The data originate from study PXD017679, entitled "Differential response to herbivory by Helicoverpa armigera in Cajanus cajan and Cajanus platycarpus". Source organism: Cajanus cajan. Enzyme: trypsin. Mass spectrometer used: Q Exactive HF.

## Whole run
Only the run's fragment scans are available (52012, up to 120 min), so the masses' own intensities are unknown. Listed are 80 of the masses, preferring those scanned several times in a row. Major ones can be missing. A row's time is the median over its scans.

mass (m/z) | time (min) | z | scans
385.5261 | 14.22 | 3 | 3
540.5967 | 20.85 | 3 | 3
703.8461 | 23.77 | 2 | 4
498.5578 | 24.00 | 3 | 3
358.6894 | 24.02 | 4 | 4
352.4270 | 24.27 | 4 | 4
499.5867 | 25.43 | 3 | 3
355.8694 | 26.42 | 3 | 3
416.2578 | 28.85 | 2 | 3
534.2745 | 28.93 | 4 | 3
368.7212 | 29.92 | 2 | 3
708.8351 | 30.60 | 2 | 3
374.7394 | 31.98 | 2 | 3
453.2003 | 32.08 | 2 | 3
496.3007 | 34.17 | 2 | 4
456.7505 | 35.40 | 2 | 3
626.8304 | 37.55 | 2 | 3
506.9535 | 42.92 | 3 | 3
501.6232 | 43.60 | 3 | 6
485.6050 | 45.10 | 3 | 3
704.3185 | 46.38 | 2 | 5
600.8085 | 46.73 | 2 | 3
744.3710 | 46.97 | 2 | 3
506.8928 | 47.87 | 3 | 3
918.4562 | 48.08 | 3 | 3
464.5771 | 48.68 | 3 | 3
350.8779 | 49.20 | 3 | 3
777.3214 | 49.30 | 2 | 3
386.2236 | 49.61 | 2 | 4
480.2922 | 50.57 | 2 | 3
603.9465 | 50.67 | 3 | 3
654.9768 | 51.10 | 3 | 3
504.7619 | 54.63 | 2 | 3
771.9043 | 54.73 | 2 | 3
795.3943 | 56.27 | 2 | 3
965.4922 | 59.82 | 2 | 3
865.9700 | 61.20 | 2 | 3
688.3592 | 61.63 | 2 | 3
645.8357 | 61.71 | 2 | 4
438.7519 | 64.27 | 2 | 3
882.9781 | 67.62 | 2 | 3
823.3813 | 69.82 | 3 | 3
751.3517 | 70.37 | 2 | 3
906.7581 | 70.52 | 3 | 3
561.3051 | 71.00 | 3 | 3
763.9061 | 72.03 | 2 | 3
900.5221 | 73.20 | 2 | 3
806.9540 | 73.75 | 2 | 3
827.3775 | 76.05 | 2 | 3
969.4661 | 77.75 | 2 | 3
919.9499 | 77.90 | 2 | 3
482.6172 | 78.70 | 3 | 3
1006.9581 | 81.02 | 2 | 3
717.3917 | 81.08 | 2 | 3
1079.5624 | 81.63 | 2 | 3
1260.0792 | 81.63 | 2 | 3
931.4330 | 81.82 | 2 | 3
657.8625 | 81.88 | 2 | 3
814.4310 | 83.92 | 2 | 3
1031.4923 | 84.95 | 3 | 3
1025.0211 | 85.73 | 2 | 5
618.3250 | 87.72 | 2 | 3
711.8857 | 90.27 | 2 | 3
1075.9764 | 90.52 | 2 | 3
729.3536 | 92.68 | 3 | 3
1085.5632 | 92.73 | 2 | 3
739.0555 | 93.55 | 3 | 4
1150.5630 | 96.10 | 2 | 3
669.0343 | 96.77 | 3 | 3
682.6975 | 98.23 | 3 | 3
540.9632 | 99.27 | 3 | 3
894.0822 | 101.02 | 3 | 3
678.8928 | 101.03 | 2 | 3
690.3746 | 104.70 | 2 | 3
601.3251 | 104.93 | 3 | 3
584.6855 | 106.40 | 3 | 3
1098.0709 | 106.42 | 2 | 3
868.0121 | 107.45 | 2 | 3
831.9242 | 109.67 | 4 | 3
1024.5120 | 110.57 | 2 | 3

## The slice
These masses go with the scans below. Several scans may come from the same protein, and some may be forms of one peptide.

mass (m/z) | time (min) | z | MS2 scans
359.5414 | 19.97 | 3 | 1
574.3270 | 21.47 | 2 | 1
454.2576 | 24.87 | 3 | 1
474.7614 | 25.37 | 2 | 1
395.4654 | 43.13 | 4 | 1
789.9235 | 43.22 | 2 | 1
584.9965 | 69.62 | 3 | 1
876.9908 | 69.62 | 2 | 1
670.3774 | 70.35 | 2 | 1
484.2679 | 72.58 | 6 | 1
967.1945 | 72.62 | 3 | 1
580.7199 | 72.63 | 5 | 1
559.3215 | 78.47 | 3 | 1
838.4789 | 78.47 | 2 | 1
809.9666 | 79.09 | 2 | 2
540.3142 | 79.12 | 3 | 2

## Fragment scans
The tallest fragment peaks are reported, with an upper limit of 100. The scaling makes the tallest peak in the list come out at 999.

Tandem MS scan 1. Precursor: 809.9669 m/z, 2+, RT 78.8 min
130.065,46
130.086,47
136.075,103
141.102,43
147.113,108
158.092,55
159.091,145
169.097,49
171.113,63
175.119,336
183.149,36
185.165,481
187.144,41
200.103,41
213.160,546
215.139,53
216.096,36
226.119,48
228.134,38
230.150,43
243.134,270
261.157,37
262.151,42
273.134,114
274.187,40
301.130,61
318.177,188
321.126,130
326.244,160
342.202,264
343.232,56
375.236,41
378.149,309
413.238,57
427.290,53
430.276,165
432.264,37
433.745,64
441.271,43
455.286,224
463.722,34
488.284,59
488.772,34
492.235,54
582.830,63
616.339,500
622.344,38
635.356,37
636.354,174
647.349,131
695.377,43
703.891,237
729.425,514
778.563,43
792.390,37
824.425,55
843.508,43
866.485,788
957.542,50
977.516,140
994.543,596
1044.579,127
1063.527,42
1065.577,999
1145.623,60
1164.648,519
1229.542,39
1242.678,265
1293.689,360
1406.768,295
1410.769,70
Marked peaks: 175.119 -> y(1) +R, 274.187 -> y(2) +V, 430.276 -> y(4) +GV, 616.339 -> y(6) +GE, 729.425 -> y(7) +L, 866.485 -> y(8) +H, 433.745 -> y(8)^2, 994.543 -> y(9) +Q, 1065.577 -> y(10) +A, 1164.648 -> y(11) +V, 582.830 -> y(11)^2, 1293.689 -> y(12) +E, 647.349 -> y(12)^2, 1406.768 -> y(13) +L, 703.891 -> y(13)^2, 213.160 -> b(2) +LV, 326.244 -> b(3) +L, 455.286 -> b(4) +E, 158.092 -> y(1)-NH3, 977.516 -> y(9)-NH3, 488.772 -> y(9)-H2O^2, 695.377 -> y(13)-NH3^2, 185.165 -> a(2), 427.290 -> a(4), 171.113 -> int. VA, 200.103 -> int. AQ, 215.139 -> int. LE-CO, 243.134 -> int. LE, 342.202 -> int. VLE, 413.238 -> int. LEVA, 441.271 -> int. VLEV
Leading candidate: LVLEVAQHLGEGVVR
Match probability: 99%
Probable second peptide in the scan: TASQSAANNGIPAPTSNLNQLISR [z=3] - 262.151 -> y(2), 375.236 -> y(3), 843.508 -> y(7), 957.542 -> y(8), 1044.579 -> y(9), 1145.623 -> y(10), 1242.678 -> y(11), 1410.769 -> y(13)

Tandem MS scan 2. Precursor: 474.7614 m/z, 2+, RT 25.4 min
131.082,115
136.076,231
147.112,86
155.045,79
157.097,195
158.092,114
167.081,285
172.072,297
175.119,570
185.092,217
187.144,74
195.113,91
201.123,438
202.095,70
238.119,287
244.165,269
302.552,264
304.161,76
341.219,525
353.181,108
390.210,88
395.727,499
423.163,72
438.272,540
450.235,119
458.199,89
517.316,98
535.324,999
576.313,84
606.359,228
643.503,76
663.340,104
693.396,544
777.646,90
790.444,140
Marked peaks: 147.112 -> y(1) +K, 244.165 -> y(2) +P, 341.219 -> y(3) +P, 438.272 -> y(4) +P, 535.324 -> y(5) +P, 606.359 -> y(6) +A, 693.396 -> y(7) +S, 790.444 -> y(8) +P, 395.727 -> y(8)^2, 238.119 -> b(3)-H2O, 131.082 -> a(2), 157.097 -> int. SP-CO, 167.081 -> int. SP-H2O, 185.092 -> int. SP, 195.113 -> int. PP, 353.181 -> int. PSAP, 450.235 -> int. PSAPP
Leading candidate: ASPSAPPPPK
Match probability: 99%

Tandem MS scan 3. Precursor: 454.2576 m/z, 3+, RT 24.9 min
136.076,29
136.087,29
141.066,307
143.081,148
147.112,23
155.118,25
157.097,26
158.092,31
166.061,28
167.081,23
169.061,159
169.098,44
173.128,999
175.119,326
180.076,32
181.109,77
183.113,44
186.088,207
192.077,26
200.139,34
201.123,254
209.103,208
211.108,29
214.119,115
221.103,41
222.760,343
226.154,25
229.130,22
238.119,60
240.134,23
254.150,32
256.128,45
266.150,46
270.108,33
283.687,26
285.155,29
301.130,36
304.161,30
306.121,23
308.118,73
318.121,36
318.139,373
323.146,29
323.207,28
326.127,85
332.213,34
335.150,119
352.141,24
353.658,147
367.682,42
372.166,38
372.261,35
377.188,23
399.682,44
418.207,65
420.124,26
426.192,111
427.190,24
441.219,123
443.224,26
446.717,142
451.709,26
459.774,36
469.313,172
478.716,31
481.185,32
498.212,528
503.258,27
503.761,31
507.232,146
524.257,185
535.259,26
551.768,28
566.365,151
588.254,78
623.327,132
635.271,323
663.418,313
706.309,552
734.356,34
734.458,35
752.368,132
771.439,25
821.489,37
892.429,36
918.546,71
Marked peaks: 147.112 -> y(1) +K, 372.261 -> y(3) +PK, 469.313 -> y(4) +P, 566.365 -> y(5) +P, 283.687 -> y(5)^2, 663.418 -> y(6) +P, 332.213 -> y(6)^2, 734.458 -> y(7) +A, 821.489 -> y(8) +S, 918.546 -> y(9) +P, 459.774 -> y(9)^2, 143.081 -> b(2) +AA, 214.119 -> b(3) +A, 285.155 -> b(4) +A, 443.224 -> b(6) +AS
Leading candidate: AAAAASPSAPPPPKK
Match probability: 90%

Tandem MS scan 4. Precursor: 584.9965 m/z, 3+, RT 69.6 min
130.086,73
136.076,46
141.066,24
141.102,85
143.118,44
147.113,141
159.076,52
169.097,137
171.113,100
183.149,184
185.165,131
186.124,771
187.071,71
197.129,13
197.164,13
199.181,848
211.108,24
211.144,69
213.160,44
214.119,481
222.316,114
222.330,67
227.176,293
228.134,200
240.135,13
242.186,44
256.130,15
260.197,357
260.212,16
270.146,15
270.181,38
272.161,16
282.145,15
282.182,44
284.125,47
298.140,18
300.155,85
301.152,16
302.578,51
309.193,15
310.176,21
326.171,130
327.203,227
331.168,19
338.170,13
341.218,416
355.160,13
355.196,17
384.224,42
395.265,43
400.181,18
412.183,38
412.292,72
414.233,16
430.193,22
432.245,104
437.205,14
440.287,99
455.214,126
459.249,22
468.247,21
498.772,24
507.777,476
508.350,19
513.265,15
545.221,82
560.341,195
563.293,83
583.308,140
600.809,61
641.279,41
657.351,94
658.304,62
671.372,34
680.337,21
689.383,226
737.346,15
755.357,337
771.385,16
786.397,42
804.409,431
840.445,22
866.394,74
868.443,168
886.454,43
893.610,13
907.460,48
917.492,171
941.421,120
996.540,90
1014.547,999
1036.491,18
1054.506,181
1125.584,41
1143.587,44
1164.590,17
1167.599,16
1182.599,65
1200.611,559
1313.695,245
Marked peaks: 147.113 -> y(1) +K, 260.197 -> y(2) +L, 432.245 -> y(4) +GD, 560.341 -> y(5) +K, 689.383 -> y(6) +E, 804.409 -> y(7) +D, 917.492 -> y(8) +I, 459.249 -> y(8)^2, 1014.547 -> y(9) +P, 507.777 -> y(9)^2, 1143.587 -> y(10) +E, 1200.611 -> y(11) +G, 600.809 -> y(11)^2, 1313.695 -> y(12) +L, 657.351 -> y(12)^2, 227.176 -> b(2) +II, 341.218 -> b(3) +N, 440.287 -> b(4) +V, 130.086 -> y(1)-NH3, 242.186 -> y(2)-H2O, 414.233 -> y(4)-H2O, 272.161 -> y(5)-NH3^2, 671.372 -> y(6)-H2O, 786.397 -> y(7)-H2O, 996.540 -> y(9)-H2O, 498.772 -> y(9)-H2O^2, 1125.584 -> y(10)-H2O, 563.293 -> y(10)-H2O^2, 1182.599 -> y(11)-H2O, 199.181 -> a(2), 412.292 -> a(4), 143.118 -> int. LG-CO, 159.076 -> int. GE-CO, 171.113 -> int. LG, 183.149 -> int. PI-CO, 185.165 -> int. VL-CO, 186.124 -> int. KG, 187.071 -> int. GE, 211.144 -> int. PI, 213.160 -> int. VL, 214.119 -> int. NV, 228.134 -> int. IN, 270.181 -> int. VLG, 282.145 -> int. LGE-H2O, 284.125 -> int. GEP, 300.155 -> int. LGE, 301.152 -> int. KGD, 326.171 -> int. PID, 327.203 -> int. INV, 384.224 -> int. NVLG, 430.193 -> int. DEKG, 455.214 -> int. EPID, 583.308 -> int. PIDEK
Leading candidate: IINVLGEPIDEKGDLK
Match probability: 99%

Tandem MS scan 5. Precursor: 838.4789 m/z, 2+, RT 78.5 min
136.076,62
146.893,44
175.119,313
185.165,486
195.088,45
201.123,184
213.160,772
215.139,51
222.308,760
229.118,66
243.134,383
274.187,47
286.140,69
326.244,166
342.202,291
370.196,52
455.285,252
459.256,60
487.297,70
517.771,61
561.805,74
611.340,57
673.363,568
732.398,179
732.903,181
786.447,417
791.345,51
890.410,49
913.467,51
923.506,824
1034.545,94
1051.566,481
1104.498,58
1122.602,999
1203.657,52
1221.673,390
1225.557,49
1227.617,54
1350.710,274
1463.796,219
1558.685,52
Marked peaks: 175.119 -> y(1) +R, 274.187 -> y(2) +V, 673.363 -> y(6), 786.447 -> y(7) +L, 923.506 -> y(8) +H, 1051.566 -> y(9) +Q, 1122.602 -> y(10) +A, 561.805 -> y(10)^2, 1221.673 -> y(11) +V, 611.340 -> y(11)^2, 1350.710 -> y(12) +E, 1463.796 -> y(13) +L, 732.398 -> y(13)^2, 213.160 -> b(2) +LV, 326.244 -> b(3) +L, 455.285 -> b(4) +E, 1034.545 -> y(9)-NH3, 517.771 -> y(9)-NH3^2, 1203.657 -> y(11)-H2O, 185.165 -> a(2), 201.123 -> int. EV-CO, 215.139 -> int. LE-CO, 229.118 -> int. EV, 243.134 -> int. LE, 342.202 -> int. VLE, 732.903 -> y(13)^2 13C
Leading candidate: LVLEVAQHLGE(cam)GVVR
Match probability: 50%
Next best: other, probability 50%

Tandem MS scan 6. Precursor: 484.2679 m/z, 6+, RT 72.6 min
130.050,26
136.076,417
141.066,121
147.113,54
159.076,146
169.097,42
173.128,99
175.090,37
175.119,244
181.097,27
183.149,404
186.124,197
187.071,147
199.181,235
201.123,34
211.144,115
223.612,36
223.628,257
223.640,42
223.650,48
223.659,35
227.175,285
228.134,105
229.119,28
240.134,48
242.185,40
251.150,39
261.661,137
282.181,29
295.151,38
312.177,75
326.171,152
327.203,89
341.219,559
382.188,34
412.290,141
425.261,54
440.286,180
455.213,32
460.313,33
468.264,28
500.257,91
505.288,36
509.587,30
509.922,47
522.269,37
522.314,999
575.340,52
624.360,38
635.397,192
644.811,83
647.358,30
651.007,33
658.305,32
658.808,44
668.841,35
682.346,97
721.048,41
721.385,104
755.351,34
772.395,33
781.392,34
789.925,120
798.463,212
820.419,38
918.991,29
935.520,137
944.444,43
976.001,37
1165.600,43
Marked peaks: 175.119 -> y(1) +R, 312.177 -> y(2) +H, 425.261 -> y(3) +I, 522.314 -> y(4) +P, 261.661 -> y(4)^2, 635.397 -> y(5) +L, 798.463 -> y(6) +Y, 935.520 -> y(7) +H, 468.264 -> y(7)^2, 1165.600 -> y(9) +TE, 647.358 -> y(10)^2 +K, 789.925 -> y(13)^2 +GDL, 976.001 -> y(16)^2 +DEK, 651.007 -> y(16)^3, 721.048 -> y(18)^3 +PI, 227.175 -> b(2) +II, 341.219 -> b(3) +N, 440.286 -> b(4) +V, 295.151 -> y(2)-NH3, 505.288 -> y(4)-NH3, 199.181 -> a(2), 412.290 -> a(4), 159.076 -> int. GE-CO, 183.149 -> int. PI-CO, 186.124 -> int. KG, 187.071 -> int. GE, 201.123 -> int. ID-CO, 211.144 -> int. PI, 228.134 -> int. IN, 229.119 -> int. ID, 242.185 -> int. LK, 251.150 -> int. IH, 326.171 -> int. PID, 327.203 -> int. INV, 455.213 -> int. EPID, 136.076 -> Imm-Y, 721.385 -> y(18)^3 13C
Leading candidate: IINVLGEPIDEKGDLKTEHYLPIHR at M+1
Match probability: 99%

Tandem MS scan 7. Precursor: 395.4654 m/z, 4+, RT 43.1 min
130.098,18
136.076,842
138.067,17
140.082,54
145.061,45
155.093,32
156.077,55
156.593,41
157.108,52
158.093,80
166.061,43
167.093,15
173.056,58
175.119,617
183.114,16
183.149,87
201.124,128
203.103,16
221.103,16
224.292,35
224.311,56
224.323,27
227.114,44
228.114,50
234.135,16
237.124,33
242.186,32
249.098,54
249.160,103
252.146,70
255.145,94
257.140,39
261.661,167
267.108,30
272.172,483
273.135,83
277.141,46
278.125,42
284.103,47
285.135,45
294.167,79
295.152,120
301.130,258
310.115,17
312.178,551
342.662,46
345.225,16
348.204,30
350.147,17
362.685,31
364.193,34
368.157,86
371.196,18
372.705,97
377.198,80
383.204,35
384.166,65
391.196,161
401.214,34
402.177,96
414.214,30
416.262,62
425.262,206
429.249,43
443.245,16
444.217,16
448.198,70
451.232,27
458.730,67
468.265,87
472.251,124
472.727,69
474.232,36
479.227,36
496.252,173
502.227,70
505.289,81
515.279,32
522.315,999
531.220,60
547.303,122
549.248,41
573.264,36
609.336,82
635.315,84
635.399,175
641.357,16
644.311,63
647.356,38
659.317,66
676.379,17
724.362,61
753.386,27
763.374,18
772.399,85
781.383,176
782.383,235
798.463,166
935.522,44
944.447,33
Marked peaks: 175.119 -> y(1) +R, 312.178 -> y(2) +H, 156.593 -> y(2)^2, 425.262 -> y(3) +I, 522.315 -> y(4) +P, 261.661 -> y(4)^2, 635.399 -> y(5) +L, 798.463 -> y(6) +Y, 935.522 -> y(7) +H, 468.265 -> y(7)^2, 647.356 -> y(10)^2 +KTE, 173.056 -> b(2) +GD, 515.279 -> b(5) +LKT, 781.383 -> b(7) +EH, 391.196 -> b(7)^2, 944.447 -> b(8) +Y, 472.727 -> b(8)^2, 157.108 -> y(1)-H2O, 158.093 -> y(1)-NH3, 294.167 -> y(2)-H2O, 295.152 -> y(2)-NH3, 505.289 -> y(4)-NH3, 763.374 -> b(7)-H2O, 145.061 -> a(2), 753.386 -> a(7), 242.186 -> int. LK, 249.098 -> int. EH-H2O, 267.108 -> int. EH, 273.135 -> int. HY-CO, 301.130 -> int. HY, 348.204 -> int. PIH, 350.147 -> int. TEH-H2O, 368.157 -> int. TEH, 414.214 -> int. HYL, 496.252 -> int. KTEH, 531.220 -> int. TEHY, 136.076 -> Imm-Y
Leading candidate: GDLKTEHYLPIHR
Match probability: 99%
Probable second peptide in the scan: TYHFYAEPR [z=3] - 272.172 -> y(2), 401.214 -> y(3), 402.177 -> b(3), 472.251 -> y(4), 549.248 -> b(4), 635.315 -> y(5), 782.383 -> y(6)

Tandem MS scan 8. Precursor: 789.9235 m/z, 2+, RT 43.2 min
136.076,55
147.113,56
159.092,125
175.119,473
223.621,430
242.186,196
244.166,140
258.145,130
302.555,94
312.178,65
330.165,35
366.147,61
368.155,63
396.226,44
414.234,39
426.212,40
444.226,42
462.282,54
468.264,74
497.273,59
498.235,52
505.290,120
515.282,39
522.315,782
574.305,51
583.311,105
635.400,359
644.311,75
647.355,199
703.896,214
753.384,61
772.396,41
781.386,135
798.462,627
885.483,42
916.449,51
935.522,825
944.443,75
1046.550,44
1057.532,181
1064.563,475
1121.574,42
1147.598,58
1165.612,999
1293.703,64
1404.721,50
Same neutral mass as scan 7, at another charge and at about the same time. Recurring here: scan 7's y(1), y(2), y(4), y(5), y(6), y(7), y(7)^2 and y(10)^2.
Marked peaks: 175.119 -> y(1) +R, 312.178 -> y(2) +H, 522.315 -> y(4) +PI, 635.400 -> y(5) +L, 798.462 -> y(6) +Y, 935.522 -> y(7) +H, 468.264 -> y(7)^2, 1064.563 -> y(8) +E, 1165.612 -> y(9) +T, 583.311 -> y(9)^2, 1293.703 -> y(10) +K, 647.355 -> y(10)^2, 703.896 -> y(11)^2 +L, 414.234 -> b(4), 515.282 -> b(5) +T, 781.386 -> b(7) +EH, 944.443 -> b(8) +Y, 1057.532 -> b(9) +L, 1404.721 -> b(12) +PIH, 505.290 -> y(4)-NH3, 1046.550 -> y(8)-H2O, 1147.598 -> y(9)-H2O, 574.305 -> y(9)-H2O^2, 396.226 -> b(4)-H2O, 497.273 -> b(5)-H2O, 258.145 -> a(3), 753.384 -> a(7), 916.449 -> a(8), 242.186 -> int. LK, 368.155 -> int. TEH, 136.076 -> Imm-Y
Leading candidate: GDLKTEHYLPIHR
Match probability: 99%

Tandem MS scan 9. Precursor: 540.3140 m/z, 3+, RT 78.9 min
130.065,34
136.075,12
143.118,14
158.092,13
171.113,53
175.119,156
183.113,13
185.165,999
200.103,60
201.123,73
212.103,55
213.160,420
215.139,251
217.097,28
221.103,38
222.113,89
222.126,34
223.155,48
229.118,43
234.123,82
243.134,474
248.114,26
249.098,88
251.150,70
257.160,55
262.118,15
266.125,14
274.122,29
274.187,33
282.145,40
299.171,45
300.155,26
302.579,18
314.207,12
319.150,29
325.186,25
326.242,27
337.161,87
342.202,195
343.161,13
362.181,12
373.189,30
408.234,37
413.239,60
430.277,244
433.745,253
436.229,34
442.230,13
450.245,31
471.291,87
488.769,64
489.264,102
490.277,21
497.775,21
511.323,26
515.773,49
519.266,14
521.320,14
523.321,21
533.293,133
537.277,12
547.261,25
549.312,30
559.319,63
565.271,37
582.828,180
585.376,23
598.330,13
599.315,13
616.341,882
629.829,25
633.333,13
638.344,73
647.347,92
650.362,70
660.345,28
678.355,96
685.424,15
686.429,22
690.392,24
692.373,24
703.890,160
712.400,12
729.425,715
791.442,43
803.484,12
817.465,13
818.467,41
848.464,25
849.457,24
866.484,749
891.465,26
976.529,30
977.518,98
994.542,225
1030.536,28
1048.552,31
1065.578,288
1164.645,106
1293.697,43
Same neutral mass as scan 1, at another charge and at about the same time. Recurring here: scan 1's y(8)^2, y(9), y(10), y(11), y(11)^2, y(12), y(12)^2 and y(13)^2.
Marked peaks: 175.119 -> y(1) +R, 274.187 -> y(2) +V, 430.277 -> y(4) +GV, 559.319 -> y(5) +E, 616.341 -> y(6) +G, 729.425 -> y(7) +L, 866.484 -> y(8) +H, 433.745 -> y(8)^2, 994.542 -> y(9) +Q, 497.775 -> y(9)^2, 1065.578 -> y(10) +A, 533.293 -> y(10)^2, 1164.645 -> y(11) +V, 582.828 -> y(11)^2, 1293.697 -> y(12) +E, 647.347 -> y(12)^2, 703.890 -> y(13)^2 +L, 213.160 -> b(2) +LV, 326.242 -> b(3) +L, 158.092 -> y(1)-NH3, 257.160 -> y(2)-NH3, 598.330 -> y(6)-H2O, 599.315 -> y(6)-NH3, 712.400 -> y(7)-NH3, 849.457 -> y(8)-NH3, 976.529 -> y(9)-H2O, 977.518 -> y(9)-NH3, 488.769 -> y(9)-H2O^2, 489.264 -> y(9)-NH3^2, 1048.552 -> y(10)-NH3, 638.344 -> y(12)-H2O^2, 185.165 -> a(2), 143.118 -> int. VA-CO, 171.113 -> int. VA, 200.103 -> int. AQ, 201.123 -> int. EV-CO, 215.139 -> int. LE-CO, 223.155 -> int. HL-CO, 229.118 -> int. EV, 243.134 -> int. LE, 251.150 -> int. HL, 266.125 -> int. QH, 282.145 -> int. EVA-H2O, 299.171 -> int. VAQ, 300.155 -> int. EVA, 337.161 -> int. AQH, 342.202 -> int. VLE, 343.161 -> int. GEGV, 413.239 -> int. LEVA, 436.229 -> int. VAQH, 450.245 -> int. AQHL
Leading candidate: LVLEVAQHLGEGVVR
Match probability: 99%

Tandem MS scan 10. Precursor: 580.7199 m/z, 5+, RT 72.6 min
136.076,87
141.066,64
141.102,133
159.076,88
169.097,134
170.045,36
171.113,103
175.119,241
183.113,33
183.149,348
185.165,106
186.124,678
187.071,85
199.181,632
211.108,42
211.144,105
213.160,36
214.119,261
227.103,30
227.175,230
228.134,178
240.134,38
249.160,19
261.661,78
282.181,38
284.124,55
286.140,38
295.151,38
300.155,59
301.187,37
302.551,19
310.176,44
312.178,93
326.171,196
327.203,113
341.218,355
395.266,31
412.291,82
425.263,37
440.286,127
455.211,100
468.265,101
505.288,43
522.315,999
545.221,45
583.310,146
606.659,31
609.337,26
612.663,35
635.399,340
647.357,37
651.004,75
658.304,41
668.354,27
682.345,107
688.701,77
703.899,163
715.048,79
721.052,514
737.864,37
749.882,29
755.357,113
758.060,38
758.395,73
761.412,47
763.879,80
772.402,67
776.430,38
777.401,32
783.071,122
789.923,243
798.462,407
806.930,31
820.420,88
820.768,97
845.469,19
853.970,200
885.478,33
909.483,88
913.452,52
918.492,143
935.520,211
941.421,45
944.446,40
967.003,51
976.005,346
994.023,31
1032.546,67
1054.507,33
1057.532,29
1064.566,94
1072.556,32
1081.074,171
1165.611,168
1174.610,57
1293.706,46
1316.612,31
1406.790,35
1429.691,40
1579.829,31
Compared with scan 4, this peptide measures about 1146.60 Da heavier. Recurring here: that scan's b(2), b(3) and b(4). Moved by the same mass, divided by the ion's charge: that scan's y(1) to 1293.706 (y(10) here), y(2) to 1406.790 (y(11) here), y(8)^2 to 1032.546 (y(17)^2 here), y(9)^2 to 1081.074 (y(18)^2 here).
Marked peaks: 175.119 -> y(1) +R, 312.178 -> y(2) +H, 425.263 -> y(3) +I, 522.315 -> y(4) +P, 261.661 -> y(4)^2, 635.399 -> y(5) +L, 798.462 -> y(6) +Y, 935.520 -> y(7) +H, 468.265 -> y(7)^2, 1064.566 -> y(8) +E, 1165.611 -> y(9) +T, 583.310 -> y(9)^2, 1293.706 -> y(10) +K, 647.357 -> y(10)^2, 1406.790 -> y(11) +L, 703.899 -> y(11)^2, 761.412 -> y(12)^2 +D, 789.923 -> y(13)^2 +G, 853.970 -> y(14)^2 +K, 976.005 -> y(16)^2 +DE, 651.004 -> y(16)^3, 1032.546 -> y(17)^2 +I, 688.701 -> y(17)^3, 1081.074 -> y(18)^2 +P, 721.052 -> y(18)^3, 783.071 -> y(20)^3 +GE, 820.768 -> y(21)^3 +L, 227.175 -> b(2) +II, 341.218 -> b(3) +N, 440.286 -> b(4) +V, 295.151 -> y(2)-NH3, 505.288 -> y(4)-NH3, 909.483 -> y(15)-H2O^2, 967.003 -> y(16)-H2O^2, 1072.556 -> y(18)-NH3^2, 199.181 -> a(2), 412.291 -> a(4), 159.076 -> int. GE-CO, 171.113 -> int. LG, 183.149 -> int. PI-CO, 185.165 -> int. VL-CO, 186.124 -> int. KG, 187.071 -> int. GE, 211.144 -> int. PI, 213.160 -> int. VL, 214.119 -> int. NV, 227.103 -> int. EP, 228.134 -> int. IN, 284.124 -> int. GEP, 286.140 -> int. GDL, 300.155 -> int. LGE, 326.171 -> int. PID, 327.203 -> int. INV, 455.211 -> int. EPID, 136.076 -> Imm-Y
Leading candidate: IINVLGEPIDEKGDLKTEHYLPIHR
Match probability: 99%

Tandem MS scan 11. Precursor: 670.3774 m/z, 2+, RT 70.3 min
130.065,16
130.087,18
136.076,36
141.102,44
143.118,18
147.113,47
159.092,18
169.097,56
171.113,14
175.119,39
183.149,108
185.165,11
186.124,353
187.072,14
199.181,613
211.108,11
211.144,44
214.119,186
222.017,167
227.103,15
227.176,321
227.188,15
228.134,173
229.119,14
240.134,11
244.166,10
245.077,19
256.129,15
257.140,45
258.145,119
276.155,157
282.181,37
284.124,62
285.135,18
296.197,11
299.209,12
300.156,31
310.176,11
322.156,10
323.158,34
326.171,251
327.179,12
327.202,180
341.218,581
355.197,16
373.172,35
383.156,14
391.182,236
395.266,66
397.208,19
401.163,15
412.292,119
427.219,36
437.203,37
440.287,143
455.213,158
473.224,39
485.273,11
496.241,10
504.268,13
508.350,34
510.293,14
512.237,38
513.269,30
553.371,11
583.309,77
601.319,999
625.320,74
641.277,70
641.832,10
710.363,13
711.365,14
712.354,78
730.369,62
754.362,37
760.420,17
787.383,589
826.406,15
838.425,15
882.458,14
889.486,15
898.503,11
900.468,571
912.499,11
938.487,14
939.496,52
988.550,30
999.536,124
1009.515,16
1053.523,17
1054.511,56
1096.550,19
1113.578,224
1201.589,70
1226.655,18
Against scan 4, this peptide measures about 413.23 Da lighter. Recurring here: that scan's b(2), b(3), b(4) and y(1). Shifted by that mass: scan 4's y(6) to 276.155 (y(2) here), y(7) to 391.182 (y(3) here), y(8) to 504.268 (y(4) here), y(9) to 601.319 (y(5) here), y(10) to 730.369 (y(6) here).
Marked peaks: 147.113 -> y(1) +K, 276.155 -> y(2) +E, 391.182 -> y(3) +D, 504.268 -> y(4) +I, 601.319 -> y(5) +P, 730.369 -> y(6) +E, 787.383 -> y(7) +G, 900.468 -> y(8) +L, 999.536 -> y(9) +V, 1113.578 -> y(10) +N, 1226.655 -> y(11) +I, 227.176 -> b(2) +II, 341.218 -> b(3) +N, 440.287 -> b(4) +V, 553.371 -> b(5) +L, 130.087 -> y(1)-NH3, 258.145 -> y(2)-H2O, 373.172 -> y(3)-H2O, 583.309 -> y(5)-H2O, 712.354 -> y(6)-H2O, 882.458 -> y(8)-H2O, 1096.550 -> y(10)-NH3, 199.181 -> a(2), 412.292 -> a(4), 143.118 -> int. LG-CO, 171.113 -> int. LG, 183.149 -> int. PI-CO, 186.124 -> int. NV-CO, 187.072 -> int. GE, 211.144 -> int. PI, 214.119 -> int. NV, 227.103 -> int. EP, 228.134 -> int. IN, 229.119 -> int. ID, 245.077 -> int. DE, 284.124 -> int. GEP, 300.156 -> int. LGE, 326.171 -> int. PID, 327.202 -> int. INV, 397.208 -> int. LGEP, 455.213 -> int. EPID
Leading candidate: IINVLGEPIDEK
Match probability: 99%

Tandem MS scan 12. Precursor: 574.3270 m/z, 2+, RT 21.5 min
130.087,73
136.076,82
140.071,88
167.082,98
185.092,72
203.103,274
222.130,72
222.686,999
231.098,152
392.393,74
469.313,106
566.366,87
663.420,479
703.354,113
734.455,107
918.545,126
Compared with scan 3, the neutral mass is about 213.11 Da lighter. Recurring here: scan 3's y(4), y(5), y(6), y(7) and y(9).
Marked peaks: 469.313 -> y(4), 566.366 -> y(5) +P, 663.420 -> y(6) +P, 734.455 -> y(7) +A, 918.545 -> y(9) +PS, 130.087 -> y(1)-NH3
Leading candidate: AASPSAPPPPKK
Match probability: 90%

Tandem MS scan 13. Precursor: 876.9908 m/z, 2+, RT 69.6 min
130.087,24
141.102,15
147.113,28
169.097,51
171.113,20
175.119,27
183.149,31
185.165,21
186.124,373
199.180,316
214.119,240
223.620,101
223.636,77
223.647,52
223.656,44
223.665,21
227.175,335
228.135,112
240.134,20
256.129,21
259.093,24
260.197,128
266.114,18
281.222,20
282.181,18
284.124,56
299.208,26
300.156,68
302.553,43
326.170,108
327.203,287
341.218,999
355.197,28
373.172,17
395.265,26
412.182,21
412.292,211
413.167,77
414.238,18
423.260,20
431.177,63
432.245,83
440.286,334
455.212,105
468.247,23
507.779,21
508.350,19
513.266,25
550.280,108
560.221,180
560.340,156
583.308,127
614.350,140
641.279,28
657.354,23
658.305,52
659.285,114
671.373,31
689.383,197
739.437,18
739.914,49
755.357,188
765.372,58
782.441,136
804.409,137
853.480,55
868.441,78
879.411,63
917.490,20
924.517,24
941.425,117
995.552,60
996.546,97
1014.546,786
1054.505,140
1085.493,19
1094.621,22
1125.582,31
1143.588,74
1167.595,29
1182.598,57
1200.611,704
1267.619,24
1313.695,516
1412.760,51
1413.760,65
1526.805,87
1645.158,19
The same neutral mass as scan 4, in a different charge state and at about the same time. The peaks in common include that scan's y(7), y(8), y(9), y(9)^2, y(10), y(11), y(12) and y(12)^2.
Marked peaks: 147.113 -> y(1) +K, 260.197 -> y(2) +L, 432.245 -> y(4) +GD, 560.340 -> y(5) +K, 689.383 -> y(6) +E, 804.409 -> y(7) +D, 917.490 -> y(8) +I, 1014.546 -> y(9) +P, 507.779 -> y(9)^2, 1143.588 -> y(10) +E, 1200.611 -> y(11) +G, 1313.695 -> y(12) +L, 657.354 -> y(12)^2, 1412.760 -> y(13) +V, 1526.805 -> y(14) +N, 227.175 -> b(2) +II, 341.218 -> b(3) +N, 440.286 -> b(4) +V, 739.437 -> b(7) +LGE, 130.087 -> y(1)-NH3, 414.238 -> y(4)-H2O, 671.373 -> y(6)-H2O, 1125.582 -> y(10)-H2O, 1182.598 -> y(11)-H2O, 423.260 -> b(4)-NH3, 199.180 -> a(2), 412.292 -> a(4), 171.113 -> int. LG, 186.124 -> int. KG, 214.119 -> int. NV, 228.135 -> int. IN, 266.114 -> int. GEP-H2O, 284.124 -> int. GEP, 300.156 -> int. LGE, 326.170 -> int. PID, 327.203 -> int. INV, 373.172 -> int. DEK, 455.212 -> int. EPID, 583.308 -> int. PIDEK, 1413.760 -> y(13) 13C
Leading candidate: IINVLGEPIDEKGDLK
Match probability: 99%

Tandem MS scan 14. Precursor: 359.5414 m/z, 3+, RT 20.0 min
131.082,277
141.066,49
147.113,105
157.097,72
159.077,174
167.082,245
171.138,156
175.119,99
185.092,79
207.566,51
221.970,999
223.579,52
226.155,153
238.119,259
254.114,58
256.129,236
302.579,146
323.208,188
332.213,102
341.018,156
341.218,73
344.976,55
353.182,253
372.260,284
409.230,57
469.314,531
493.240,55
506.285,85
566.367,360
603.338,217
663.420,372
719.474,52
Against scan 12, the neutral mass is about 71.04 Da lighter. Shared peaks include that scan's y(4), y(5) and y(6).
Marked peaks: 147.113 -> y(1) +K, 372.260 -> y(3) +PK, 469.314 -> y(4) +P, 566.367 -> y(5) +P, 663.420 -> y(6) +P, 332.213 -> y(6)^2, 159.077 -> b(2) +AS, 256.129 -> b(3) +P, 141.066 -> b(2)-H2O, 238.119 -> b(3)-H2O, 493.240 -> b(6)-H2O, 131.082 -> a(2), 157.097 -> int. SP-CO, 167.082 -> int. SP-H2O, 185.092 -> int. SP, 226.155 -> int. PK, 323.208 -> int. PPK, 353.182 -> int. PSAP
Leading candidate: ASPSAPPPPKK
Match probability: 99%

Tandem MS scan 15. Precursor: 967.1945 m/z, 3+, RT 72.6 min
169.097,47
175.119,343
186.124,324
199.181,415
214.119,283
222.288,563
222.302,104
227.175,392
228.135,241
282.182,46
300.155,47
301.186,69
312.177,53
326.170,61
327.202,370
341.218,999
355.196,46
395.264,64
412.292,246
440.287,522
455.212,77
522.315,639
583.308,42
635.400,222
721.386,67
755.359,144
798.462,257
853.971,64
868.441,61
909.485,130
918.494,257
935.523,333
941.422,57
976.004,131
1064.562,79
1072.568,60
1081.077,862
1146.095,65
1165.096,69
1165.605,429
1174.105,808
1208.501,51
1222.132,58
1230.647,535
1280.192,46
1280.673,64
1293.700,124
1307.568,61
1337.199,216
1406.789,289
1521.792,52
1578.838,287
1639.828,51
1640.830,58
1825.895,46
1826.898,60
Same neutral mass as scan 10, at another charge and at about the same time. Recurring here: scan 10's y(8), y(9), y(9)^2, y(10), y(11), y(14)^2, y(16)^2 and y(18)^2.
Marked peaks: 175.119 -> y(1) +R, 312.177 -> y(2) +H, 522.315 -> y(4) +PI, 635.400 -> y(5) +L, 798.462 -> y(6) +Y, 935.523 -> y(7) +H, 1064.562 -> y(8) +E, 1165.605 -> y(9) +T, 583.308 -> y(9)^2, 1293.700 -> y(10) +K, 1406.789 -> y(11) +L, 1578.838 -> y(13) +GD, 853.971 -> y(14)^2 +K, 976.004 -> y(16)^2 +DE, 1081.077 -> y(18)^2 +PI, 1174.105 -> y(20)^2 +GE, 1230.647 -> y(21)^2 +L, 1280.192 -> y(22)^2 +V, 1337.199 -> y(23)^2 +N, 227.175 -> b(2) +II, 341.218 -> b(3) +N, 440.287 -> b(4) +V, 909.485 -> y(15)-H2O^2, 1072.568 -> y(18)-NH3^2, 1165.096 -> y(20)-H2O^2, 1222.132 -> y(21)-NH3^2, 199.181 -> a(2), 412.292 -> a(4), 186.124 -> int. KG, 214.119 -> int. NV, 228.135 -> int. IN, 300.155 -> int. LGE, 326.170 -> int. PID, 327.202 -> int. INV, 455.212 -> int. EPID
Leading candidate: IINVLGEPIDEKGDLKTEHYLPIHR
Match probability: 99%

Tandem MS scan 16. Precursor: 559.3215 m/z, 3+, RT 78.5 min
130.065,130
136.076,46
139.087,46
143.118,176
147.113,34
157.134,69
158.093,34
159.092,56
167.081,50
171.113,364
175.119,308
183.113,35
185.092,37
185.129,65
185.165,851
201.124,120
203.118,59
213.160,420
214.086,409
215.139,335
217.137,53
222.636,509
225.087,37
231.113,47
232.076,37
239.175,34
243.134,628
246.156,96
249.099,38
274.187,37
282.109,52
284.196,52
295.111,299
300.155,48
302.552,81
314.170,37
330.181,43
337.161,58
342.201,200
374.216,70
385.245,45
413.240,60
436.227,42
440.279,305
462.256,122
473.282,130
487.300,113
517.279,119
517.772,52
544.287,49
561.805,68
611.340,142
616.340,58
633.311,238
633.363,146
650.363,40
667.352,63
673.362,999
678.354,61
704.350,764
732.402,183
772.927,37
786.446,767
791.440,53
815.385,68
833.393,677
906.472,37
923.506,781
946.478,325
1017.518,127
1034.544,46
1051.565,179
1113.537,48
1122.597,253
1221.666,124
Marked peaks: 175.119 -> y(1) +R, 274.187 -> y(2) +V, 616.340 -> y(5) +E(cam)GV, 673.362 -> y(6) +G, 786.446 -> y(7) +L, 923.506 -> y(8) +H, 462.256 -> y(8)^2, 1051.565 -> y(9) +Q, 1122.597 -> y(10) +A, 561.805 -> y(10)^2, 1221.666 -> y(11) +V, 611.340 -> y(11)^2, 732.402 -> y(13)^2 +LE, 213.160 -> b(2) +LV, 158.093 -> y(1)-NH3, 906.472 -> y(8)-NH3, 1034.544 -> y(9)-NH3, 517.279 -> y(9)-H2O^2, 517.772 -> y(9)-NH3^2, 667.352 -> y(12)-NH3^2, 772.927 -> y(14)-H2O^2, 185.165 -> a(2), 143.118 -> int. VA-CO, 171.113 -> int. VA, 215.139 -> int. LE-CO, 243.134 -> int. LE, 300.155 -> int. EVA, 337.161 -> int. AQH, 342.201 -> int. VLE, 413.240 -> int. LEVA, 436.227 -> int. VAQH
Leading candidate: LVLEVAQHLGE(cam)GVVR
Match probability: 35%
Next best: other, probability 65%

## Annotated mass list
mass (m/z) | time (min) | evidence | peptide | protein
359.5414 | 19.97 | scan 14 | ASPSAPPPPKK | ATP synthase subunit beta (A0A151U754)
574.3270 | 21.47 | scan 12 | AASPSAPPPPKK | ATP synthase subunit beta (A0A151U754)
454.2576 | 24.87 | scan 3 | AAAAASPSAPPPPKK | ATP synthase subunit beta (A0A151U754)
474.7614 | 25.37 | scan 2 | ASPSAPPPPK | ATP synthase subunit beta (A0A151U754)
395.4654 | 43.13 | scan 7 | GDLKTEHYLPIHR | ATP synthase subunit beta (A0A151U754)
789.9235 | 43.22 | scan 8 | GDLKTEHYLPIHR | ATP synthase subunit beta (A0A151U754)
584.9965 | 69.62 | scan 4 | IINVLGEPIDEKGDLK | ATP synthase subunit beta (A0A151U754)
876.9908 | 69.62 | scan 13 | IINVLGEPIDEKGDLK | ATP synthase subunit beta (A0A151U754)
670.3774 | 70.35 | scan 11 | IINVLGEPIDEK | ATP synthase subunit beta (A0A151U754)
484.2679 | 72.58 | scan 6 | IINVLGEPIDEKGDLKTEHYLPIHR at M+1 | ATP synthase subunit beta (A0A151U754)
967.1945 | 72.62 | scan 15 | IINVLGEPIDEKGDLKTEHYLPIHR | ATP synthase subunit beta (A0A151U754)
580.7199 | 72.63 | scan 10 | IINVLGEPIDEKGDLKTEHYLPIHR | ATP synthase subunit beta (A0A151U754)
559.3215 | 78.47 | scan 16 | LVLEVAQHLGE(cam)GVVR (only a guess) | ATP synthase subunit beta (A0A151U754), if the peptide is right
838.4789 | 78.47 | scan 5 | LVLEVAQHLGE(cam)GVVR (only a guess) | ATP synthase subunit beta (A0A151U754), if the peptide is right
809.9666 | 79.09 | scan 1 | LVLEVAQHLGEGVVR | ATP synthase subunit beta (A0A151U754)
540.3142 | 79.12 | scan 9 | LVLEVAQHLGEGVVR | ATP synthase subunit beta (A0A151U754)

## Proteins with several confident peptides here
- Scans 1, 2, 3, 4, 6, 7, 8, 9, 10, 11, 12, 13, 14 and 15: 9 peptides of ATP synthase subunit beta (KK1_007796, A0A151U754). These scans cover residues 54-68, 121-135 and 170-194 of its 560 residues. Scans 5 and 16 may belong here too.